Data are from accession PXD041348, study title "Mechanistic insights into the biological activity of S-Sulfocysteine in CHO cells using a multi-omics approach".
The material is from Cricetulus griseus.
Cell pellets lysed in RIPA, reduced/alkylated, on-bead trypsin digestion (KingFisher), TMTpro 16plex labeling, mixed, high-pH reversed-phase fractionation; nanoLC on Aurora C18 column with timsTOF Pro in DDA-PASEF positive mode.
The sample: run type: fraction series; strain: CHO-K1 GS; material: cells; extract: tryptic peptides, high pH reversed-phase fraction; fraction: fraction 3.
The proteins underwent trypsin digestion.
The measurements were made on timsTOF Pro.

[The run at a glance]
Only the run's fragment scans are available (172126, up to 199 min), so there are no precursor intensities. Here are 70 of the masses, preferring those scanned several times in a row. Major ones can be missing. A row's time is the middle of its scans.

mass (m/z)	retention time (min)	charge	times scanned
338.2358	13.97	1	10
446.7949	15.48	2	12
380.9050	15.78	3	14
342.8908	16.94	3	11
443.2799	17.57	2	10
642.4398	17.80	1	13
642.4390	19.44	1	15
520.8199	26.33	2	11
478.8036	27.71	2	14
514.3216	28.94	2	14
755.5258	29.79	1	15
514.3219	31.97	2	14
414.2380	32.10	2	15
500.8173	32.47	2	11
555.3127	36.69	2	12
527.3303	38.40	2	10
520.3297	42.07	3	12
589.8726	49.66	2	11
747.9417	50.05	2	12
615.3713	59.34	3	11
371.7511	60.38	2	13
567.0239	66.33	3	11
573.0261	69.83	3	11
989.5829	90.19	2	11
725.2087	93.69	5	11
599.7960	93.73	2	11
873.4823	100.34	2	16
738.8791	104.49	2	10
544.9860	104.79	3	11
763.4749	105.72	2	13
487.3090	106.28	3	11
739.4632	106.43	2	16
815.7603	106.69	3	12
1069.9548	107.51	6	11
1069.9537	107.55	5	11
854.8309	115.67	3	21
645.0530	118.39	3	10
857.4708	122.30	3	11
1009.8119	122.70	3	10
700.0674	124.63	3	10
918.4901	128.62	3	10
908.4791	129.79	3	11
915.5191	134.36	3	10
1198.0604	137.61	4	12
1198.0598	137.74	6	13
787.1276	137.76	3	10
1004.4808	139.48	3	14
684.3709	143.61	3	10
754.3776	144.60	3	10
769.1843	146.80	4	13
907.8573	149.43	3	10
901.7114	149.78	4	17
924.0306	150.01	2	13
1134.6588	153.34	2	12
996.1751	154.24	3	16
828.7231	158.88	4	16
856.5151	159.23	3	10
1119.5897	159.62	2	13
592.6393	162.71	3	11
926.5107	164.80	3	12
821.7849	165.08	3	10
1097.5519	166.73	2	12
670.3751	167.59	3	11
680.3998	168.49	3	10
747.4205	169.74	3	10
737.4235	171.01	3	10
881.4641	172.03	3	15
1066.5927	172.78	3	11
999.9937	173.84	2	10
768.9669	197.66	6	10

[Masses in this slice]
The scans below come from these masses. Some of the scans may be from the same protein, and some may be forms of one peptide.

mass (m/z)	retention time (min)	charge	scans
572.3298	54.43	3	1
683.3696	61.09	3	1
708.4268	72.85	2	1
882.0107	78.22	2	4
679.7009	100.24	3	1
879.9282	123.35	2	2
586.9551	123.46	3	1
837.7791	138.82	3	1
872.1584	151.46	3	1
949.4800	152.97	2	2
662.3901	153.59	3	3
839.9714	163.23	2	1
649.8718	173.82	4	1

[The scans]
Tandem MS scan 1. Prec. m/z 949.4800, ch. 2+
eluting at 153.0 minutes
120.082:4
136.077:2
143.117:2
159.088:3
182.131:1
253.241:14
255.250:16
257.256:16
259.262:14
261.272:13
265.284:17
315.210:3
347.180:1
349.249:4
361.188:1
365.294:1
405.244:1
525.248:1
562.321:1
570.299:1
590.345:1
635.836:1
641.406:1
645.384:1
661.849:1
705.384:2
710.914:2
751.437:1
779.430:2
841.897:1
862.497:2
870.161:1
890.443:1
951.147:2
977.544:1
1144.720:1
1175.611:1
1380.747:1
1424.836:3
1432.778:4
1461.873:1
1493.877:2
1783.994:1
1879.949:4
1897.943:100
Peptide: (+304.21)-FADLPC(+57.02)ELQDMVR (prob. 0.60)
Fragment annotation: p = 1897.943, F immonium = 120.082, b4 = 751.437, y7 = 890.443

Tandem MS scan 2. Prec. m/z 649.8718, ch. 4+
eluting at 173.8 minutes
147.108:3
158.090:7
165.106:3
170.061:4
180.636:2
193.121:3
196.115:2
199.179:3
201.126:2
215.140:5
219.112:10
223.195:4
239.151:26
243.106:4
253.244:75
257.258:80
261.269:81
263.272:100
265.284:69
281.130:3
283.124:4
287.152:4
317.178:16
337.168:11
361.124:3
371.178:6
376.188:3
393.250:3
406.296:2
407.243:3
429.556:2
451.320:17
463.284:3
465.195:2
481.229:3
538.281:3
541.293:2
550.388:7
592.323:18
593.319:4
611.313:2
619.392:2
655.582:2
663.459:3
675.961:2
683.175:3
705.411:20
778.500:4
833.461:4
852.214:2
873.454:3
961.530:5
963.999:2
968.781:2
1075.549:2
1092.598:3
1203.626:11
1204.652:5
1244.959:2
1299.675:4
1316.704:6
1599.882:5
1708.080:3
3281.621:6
Peptide: (+304.21)-TGEIQGANQLLELFDLVK(+304.21) (prob. 0.90)
Fragment annotation: b4 = 705.411, b3 = 592.323, y1 = 451.320, b9 = 1203.626, y2 = 550.388, b10 = 1316.704, b7 = 961.530, y4 = 778.500, b5 = 833.461, b10-NH3 = 1299.675, b6-NH3 = 873.454, b2 = 463.284

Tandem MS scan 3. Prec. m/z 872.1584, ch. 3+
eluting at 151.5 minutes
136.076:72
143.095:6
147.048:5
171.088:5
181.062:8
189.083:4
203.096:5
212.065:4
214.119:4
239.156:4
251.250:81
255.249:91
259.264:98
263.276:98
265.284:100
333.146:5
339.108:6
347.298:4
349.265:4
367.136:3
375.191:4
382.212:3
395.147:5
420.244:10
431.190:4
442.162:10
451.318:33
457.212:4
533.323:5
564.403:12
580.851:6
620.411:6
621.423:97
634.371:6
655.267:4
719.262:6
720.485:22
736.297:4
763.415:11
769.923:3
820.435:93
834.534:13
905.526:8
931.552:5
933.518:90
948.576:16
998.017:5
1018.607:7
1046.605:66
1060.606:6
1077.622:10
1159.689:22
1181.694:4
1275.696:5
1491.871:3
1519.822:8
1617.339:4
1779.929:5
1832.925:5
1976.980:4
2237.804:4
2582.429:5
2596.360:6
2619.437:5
Peptide: (+304.21)-DLTEGLLLYNTENNVGLK(+304.21) (prob. 0.99)
Fragment annotation: y3 = 621.423, b5 = 820.435, b6 = 933.518, Y immonium = 136.076, b7 = 1046.605, y1 = 451.318, b8 = 1159.689, y4 = 720.485, y6 = 948.576, y5 = 834.534, y2 = 564.403, b4 = 763.415, b1 = 420.244, y7 = 1077.622, a6 = 905.526, b11-H2O = 1519.822, a7 = 1018.607, b3 = 634.371, y6-NH3 = 931.552, b2 = 533.323, internal NV = 214.119

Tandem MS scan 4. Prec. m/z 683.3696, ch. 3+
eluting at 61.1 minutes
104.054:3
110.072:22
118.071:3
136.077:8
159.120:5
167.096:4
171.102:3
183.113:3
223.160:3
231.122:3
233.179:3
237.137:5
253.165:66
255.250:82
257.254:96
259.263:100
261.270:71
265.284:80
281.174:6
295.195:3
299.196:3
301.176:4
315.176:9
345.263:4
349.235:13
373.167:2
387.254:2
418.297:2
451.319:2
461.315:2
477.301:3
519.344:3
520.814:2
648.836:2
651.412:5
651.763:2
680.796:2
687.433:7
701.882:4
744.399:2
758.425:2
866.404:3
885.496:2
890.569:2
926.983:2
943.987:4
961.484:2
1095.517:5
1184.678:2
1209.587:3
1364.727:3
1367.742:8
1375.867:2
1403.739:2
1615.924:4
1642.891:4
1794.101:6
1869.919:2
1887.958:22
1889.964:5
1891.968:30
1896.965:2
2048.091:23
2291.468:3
Peptide: (+304.21)-TK(+304.21)DSGSMSLQETR (prob. 0.90)
Fragment annotation: p = 2048.091, y10 = 1095.517, b8^2+ = 701.882, M immonium = 104.054, b3^2+ = 477.301, b6 = 1184.678, b9^2+ = 758.425, b4^2+ = 520.814

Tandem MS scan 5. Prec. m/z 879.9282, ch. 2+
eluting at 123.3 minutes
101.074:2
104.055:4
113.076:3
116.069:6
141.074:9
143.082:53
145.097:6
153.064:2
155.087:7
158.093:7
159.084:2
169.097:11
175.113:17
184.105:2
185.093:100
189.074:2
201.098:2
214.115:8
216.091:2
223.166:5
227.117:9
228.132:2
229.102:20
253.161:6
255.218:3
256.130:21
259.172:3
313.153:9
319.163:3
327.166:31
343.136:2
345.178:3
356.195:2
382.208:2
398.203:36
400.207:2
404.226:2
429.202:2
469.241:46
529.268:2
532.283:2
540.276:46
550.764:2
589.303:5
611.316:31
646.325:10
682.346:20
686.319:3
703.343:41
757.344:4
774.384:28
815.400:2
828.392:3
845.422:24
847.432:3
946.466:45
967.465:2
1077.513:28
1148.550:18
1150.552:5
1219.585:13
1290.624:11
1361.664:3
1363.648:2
Peptide: (+42.01)-AAAAAAAAAMTAAGGGGAGTAR (prob. 0.99)
Fragment annotation: b2 = 185.093, internal AA = 143.082, b6 = 469.241, b7 = 540.276, y12 = 946.466, y9 = 703.343, b5 = 398.203, b8 = 611.316, b4 = 327.166, y13 = 1077.513, y10 = 774.384, y11 = 845.422, b3 = 256.130, b9 = 682.346, y14 = 1148.550, y15 = 1219.585, y16 = 1290.624, y8 = 646.325, y1-NH3 = 158.093, y7 = 589.303, M immonium = 104.055, y11-NH3 = 828.392, y17 = 1361.664, y9-NH3 = 686.319, b12-H2O = 967.465, y4 = 404.226, a3 = 228.132, y6 = 532.283

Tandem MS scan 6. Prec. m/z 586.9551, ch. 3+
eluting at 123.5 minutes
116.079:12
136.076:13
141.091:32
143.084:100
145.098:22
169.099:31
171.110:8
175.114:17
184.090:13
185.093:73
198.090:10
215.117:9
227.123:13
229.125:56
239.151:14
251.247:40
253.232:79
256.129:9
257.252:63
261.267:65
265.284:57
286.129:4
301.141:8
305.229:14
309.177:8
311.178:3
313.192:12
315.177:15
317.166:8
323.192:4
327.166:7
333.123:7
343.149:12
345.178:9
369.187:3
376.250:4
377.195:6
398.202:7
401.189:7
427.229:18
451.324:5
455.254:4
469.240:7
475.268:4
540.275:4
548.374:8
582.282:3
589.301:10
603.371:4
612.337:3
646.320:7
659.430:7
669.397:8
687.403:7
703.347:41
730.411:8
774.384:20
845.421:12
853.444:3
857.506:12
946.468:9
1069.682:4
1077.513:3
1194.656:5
The same neutral mass as scan 5, in a different charge state and at about the same time. The peaks in common include that scan's b7, y7, y8, y9, y10, y11, y12 and y13.
Peptide: (+42.01)-AAAAAAAAAMTAAGGGGAGTAR (prob. 0.99)
Fragment annotation: b2 = 185.093, y9 = 703.347, y10 = 774.384, y11 = 845.421, y7 = 589.301, b3 = 256.129, y12 = 946.468, b5 = 398.202, y8 = 646.320, b4 = 327.166, b6 = 469.240, b7 = 540.275, y13 = 1077.513

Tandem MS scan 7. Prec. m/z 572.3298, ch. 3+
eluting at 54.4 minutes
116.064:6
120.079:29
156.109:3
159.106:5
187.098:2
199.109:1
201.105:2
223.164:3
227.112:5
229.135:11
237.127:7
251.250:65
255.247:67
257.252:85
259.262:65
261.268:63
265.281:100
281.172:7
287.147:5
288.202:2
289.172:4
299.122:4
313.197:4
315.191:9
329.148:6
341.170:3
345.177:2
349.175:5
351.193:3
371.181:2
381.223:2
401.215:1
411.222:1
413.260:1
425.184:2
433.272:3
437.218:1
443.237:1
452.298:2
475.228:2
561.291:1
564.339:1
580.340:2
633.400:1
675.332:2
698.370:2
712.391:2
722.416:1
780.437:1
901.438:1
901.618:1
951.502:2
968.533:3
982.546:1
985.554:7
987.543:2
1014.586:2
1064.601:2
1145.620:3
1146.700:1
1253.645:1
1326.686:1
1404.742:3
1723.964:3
Peptide: (+304.21)-QFAAQEEK(+304.21)R (prob. 0.90)
Fragment annotation: F immonium = 120.079, b1 = 433.272, y6 = 1064.601, b2 = 580.340, b4 = 722.416

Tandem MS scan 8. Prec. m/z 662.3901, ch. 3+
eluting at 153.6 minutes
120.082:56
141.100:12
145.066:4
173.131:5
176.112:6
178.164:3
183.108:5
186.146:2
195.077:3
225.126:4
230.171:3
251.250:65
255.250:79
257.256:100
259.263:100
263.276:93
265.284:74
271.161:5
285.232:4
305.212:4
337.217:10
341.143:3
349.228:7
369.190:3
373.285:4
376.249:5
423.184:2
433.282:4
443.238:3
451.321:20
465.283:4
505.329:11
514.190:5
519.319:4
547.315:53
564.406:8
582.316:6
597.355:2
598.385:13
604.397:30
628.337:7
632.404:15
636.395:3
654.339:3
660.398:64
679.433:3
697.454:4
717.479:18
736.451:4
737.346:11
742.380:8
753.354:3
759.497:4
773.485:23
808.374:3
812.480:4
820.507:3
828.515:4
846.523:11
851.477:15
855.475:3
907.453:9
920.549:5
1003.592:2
Peptide: (+304.21)-AGNILFTLDGDIK(+304.21) (prob. 0.99)
Fragment annotation: b4 = 660.398, F immonium = 120.082, b3 = 547.315, b5 = 773.485, y1 = 451.321, y5 = 851.477, a4 = 632.404, y2 = 564.406, b1 = 376.249, b6 = 920.549, a3 = 519.319, y4 = 736.451, cleaved tag = 305.212, y3 = 679.433, b7-H2O = 1003.592

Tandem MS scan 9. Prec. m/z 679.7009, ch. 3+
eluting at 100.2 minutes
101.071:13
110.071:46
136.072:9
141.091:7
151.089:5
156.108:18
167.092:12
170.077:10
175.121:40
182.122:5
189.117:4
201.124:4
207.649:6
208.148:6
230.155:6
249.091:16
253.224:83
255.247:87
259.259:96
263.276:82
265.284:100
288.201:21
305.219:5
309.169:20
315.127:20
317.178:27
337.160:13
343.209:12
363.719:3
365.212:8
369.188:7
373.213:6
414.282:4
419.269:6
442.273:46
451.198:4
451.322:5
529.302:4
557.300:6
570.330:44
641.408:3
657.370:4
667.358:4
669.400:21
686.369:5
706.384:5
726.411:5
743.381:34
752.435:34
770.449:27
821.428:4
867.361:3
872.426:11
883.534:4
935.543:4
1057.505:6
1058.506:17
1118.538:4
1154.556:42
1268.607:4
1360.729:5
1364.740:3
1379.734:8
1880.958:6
Peptide: (+304.21)-HQVTLPGQEGPWDIR (prob. 0.99)
Fragment annotation: b1 = 442.273, H immonium = 110.071, b2 = 570.330, y10 = 1154.556, y1 = 175.121, b4-H2O = 752.435, y6 = 743.381, b4 = 770.449, y2 = 288.201, b3 = 669.400, internal GQE = 315.127, Q immonium = 101.071, y7 = 872.426, y9 = 1057.505, y5 = 686.369, a1 = 414.282, b10-H2O^2+ = 667.358, b5 = 883.534, a3 = 641.408

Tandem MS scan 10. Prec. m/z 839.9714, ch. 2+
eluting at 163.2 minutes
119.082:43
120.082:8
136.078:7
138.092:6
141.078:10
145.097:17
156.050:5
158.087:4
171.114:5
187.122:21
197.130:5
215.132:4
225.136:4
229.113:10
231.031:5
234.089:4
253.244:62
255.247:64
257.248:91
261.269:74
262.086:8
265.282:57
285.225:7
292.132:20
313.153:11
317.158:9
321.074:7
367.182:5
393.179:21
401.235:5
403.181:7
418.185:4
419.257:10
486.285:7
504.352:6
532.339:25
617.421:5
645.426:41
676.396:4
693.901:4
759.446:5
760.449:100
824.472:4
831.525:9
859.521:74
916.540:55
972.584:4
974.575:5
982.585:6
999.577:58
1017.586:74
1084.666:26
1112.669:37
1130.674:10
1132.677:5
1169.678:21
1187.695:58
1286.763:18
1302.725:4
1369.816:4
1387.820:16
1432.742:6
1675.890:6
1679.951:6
Peptide: (+304.21)-NIIDVGTLGVTC(+57.02)I (prob. 0.99)
Fragment annotation: b4 = 760.449, b7 = 1017.586, b5 = 859.521, b7-H2O = 999.577, b9 = 1187.695, b6 = 916.540, b3 = 645.426, b8-H2O = 1112.669, b2 = 532.339, b9-H2O = 1169.678, y3 = 393.179, y2 = 292.132, b10 = 1286.763, b11 = 1387.820, b1 = 419.257, b8 = 1130.674, a5 = 831.525, internal TC(+57.02) = 262.086, a2 = 504.352, internal LG = 171.114, internal TC(+57.02)-CO = 234.089

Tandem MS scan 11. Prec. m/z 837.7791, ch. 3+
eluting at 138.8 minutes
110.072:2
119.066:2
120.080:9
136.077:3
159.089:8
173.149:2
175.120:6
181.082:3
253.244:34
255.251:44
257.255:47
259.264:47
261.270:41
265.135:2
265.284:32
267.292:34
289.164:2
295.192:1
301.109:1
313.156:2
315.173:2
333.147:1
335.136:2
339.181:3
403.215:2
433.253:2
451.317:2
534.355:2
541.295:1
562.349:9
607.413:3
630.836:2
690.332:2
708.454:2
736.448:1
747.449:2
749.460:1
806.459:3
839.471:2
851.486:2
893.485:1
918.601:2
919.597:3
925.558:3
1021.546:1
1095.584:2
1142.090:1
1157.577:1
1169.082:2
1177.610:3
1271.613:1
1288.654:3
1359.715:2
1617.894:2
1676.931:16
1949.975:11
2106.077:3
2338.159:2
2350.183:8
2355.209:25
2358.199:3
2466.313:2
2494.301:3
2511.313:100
Peptide: (+304.21)-TGVPFSQMVFFDDEK(+304.21)R (prob. 0.90)
Fragment annotation: p = 2511.313, y13 = 1949.975, b3 = 562.349, F immonium = 120.080, y1 = 175.120, y15 = 2106.077, y2 = 607.413, b5 = 806.459, y4 = 851.486, y6-H2O = 1095.584, y8 = 1359.715, y7^2+ = 630.836, b15^2+ = 1169.082, a3 = 534.355, b7 = 1021.546, y3 = 736.448, b6 = 893.485

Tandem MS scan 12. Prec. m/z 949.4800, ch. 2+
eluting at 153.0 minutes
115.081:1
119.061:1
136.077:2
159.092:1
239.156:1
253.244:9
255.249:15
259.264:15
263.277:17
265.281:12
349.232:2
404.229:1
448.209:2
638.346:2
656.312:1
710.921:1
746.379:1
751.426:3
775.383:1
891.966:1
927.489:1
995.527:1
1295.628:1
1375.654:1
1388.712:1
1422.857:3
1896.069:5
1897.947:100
Peptide: (+304.21)-FADLPC(+57.02)ELQDMVR (prob. 0.90)
Fragment annotation: p = 1897.947, b4 = 751.426, b3 = 638.346, y11 = 1375.654

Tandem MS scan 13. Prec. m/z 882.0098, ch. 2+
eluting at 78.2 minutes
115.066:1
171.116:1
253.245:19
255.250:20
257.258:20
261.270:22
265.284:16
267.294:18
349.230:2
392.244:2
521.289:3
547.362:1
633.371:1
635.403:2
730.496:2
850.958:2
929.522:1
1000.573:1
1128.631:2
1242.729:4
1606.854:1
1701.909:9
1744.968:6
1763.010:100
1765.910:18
Peptide: (+304.21)-SEPPTLAQPSK(+304.21) (prob. 0.90)
Fragment annotation: p = 1763.010, y9 = 1242.729, b2 = 521.289, y3 = 635.403, b8 = 1128.631, b1 = 392.244, b7 = 1000.573, b6 = 929.522

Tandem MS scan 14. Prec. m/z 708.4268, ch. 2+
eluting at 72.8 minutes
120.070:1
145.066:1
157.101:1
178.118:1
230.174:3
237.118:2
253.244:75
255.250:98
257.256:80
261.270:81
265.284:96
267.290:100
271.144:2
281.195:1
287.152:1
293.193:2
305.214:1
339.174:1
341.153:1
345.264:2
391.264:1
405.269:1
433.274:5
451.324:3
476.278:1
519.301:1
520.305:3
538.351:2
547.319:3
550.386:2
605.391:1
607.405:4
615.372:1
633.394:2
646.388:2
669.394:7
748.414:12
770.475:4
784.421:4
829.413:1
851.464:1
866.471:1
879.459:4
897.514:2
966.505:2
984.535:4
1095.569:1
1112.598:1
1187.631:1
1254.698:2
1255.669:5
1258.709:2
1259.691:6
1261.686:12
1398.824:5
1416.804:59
Peptide: (+304.21)-NGAVYGVK(+304.21) (prob. 0.90)
Fragment annotation: y4 = 770.475, y3 = 607.405, b3 = 547.319, y1 = 451.324, b4 = 646.388, y2 = 550.386, b6 = 866.471, cleaved tag = 305.214, b2 = 476.278, a1 = 391.264
Probably mixed in: (+304.21)-QSIDMSK(+304.21), charge 2, m/z 708.90; its peaks: b2 = 520.305, y2 = 538.351, b3 = 633.394, y3 = 669.394, b4 = 748.414, y4 = 784.421, b5 = 879.459, y6 = 984.535

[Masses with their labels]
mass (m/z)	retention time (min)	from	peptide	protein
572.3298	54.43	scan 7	(+304.21)-QFAAQEEK(+304.21)R	Slk
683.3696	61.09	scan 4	(+304.21)-TK(+304.21)DSGSMSLQETR	Slk
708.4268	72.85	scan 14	(+304.21)-NGAVYGVK(+304.21)	Peroxisomal membrane protein 4 (A0A061HXW3)
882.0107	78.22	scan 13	(+304.21)-SEPPTLAQPSK(+304.21)	Slk
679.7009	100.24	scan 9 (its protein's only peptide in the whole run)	(+304.21)-HQVTLPGQEGPWDIR	URM1 (rests on one peptide)
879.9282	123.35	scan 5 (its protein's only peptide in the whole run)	(+42.01)-AAAAAAAAAMTAAGGGGAGTAR	Adprs (rests on one peptide)
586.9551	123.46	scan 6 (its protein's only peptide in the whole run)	(+42.01)-AAAAAAAAAMTAAGGGGAGTAR	Adprs (rests on one peptide)
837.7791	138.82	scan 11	(+304.21)-TGVPFSQMVFFDDEK(+304.21)R	Magnesium-dependent phosphatase 1 (A0A8C2MFV5)
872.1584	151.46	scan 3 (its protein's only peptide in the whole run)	(+304.21)-DLTEGLLLYNTENNVGLK(+304.21)	Tspan9 (rests on one peptide)
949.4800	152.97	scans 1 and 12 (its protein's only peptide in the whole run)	(+304.21)-FADLPC(+57.02)ELQDMVR	Tight junction-associated protein 1 (A0A061IQH4) (rests on one peptide)
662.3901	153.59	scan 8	(+304.21)-AGNILFTLDGDIK(+304.21)	Slk
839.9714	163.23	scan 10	(+304.21)-NIIDVGTLGVTC(+57.02)I	Magnesium-dependent phosphatase 1 (A0A8C2MFV5)
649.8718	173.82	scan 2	(+304.21)-TGEIQGANQLLELFDLVK(+304.21)	Magnesium-dependent phosphatase 1 (A0A8C2MFV5)

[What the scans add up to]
- Scans 2, 10 and 11: 3 peptides of Magnesium-dependent phosphatase 1 (LOC100758361, A0A8C2MFV5). These scans cover residues 71-88 and 111-139 of its 164 residues.
- Scans 4, 7, 8 and 13: 4 peptides of non-specific serine/threonine protein kinase (Slk, A0A8C2M6Q7). These scans cover residues 158-170, 250-260, 777-789 and 1110-1118 of its 1238 residues.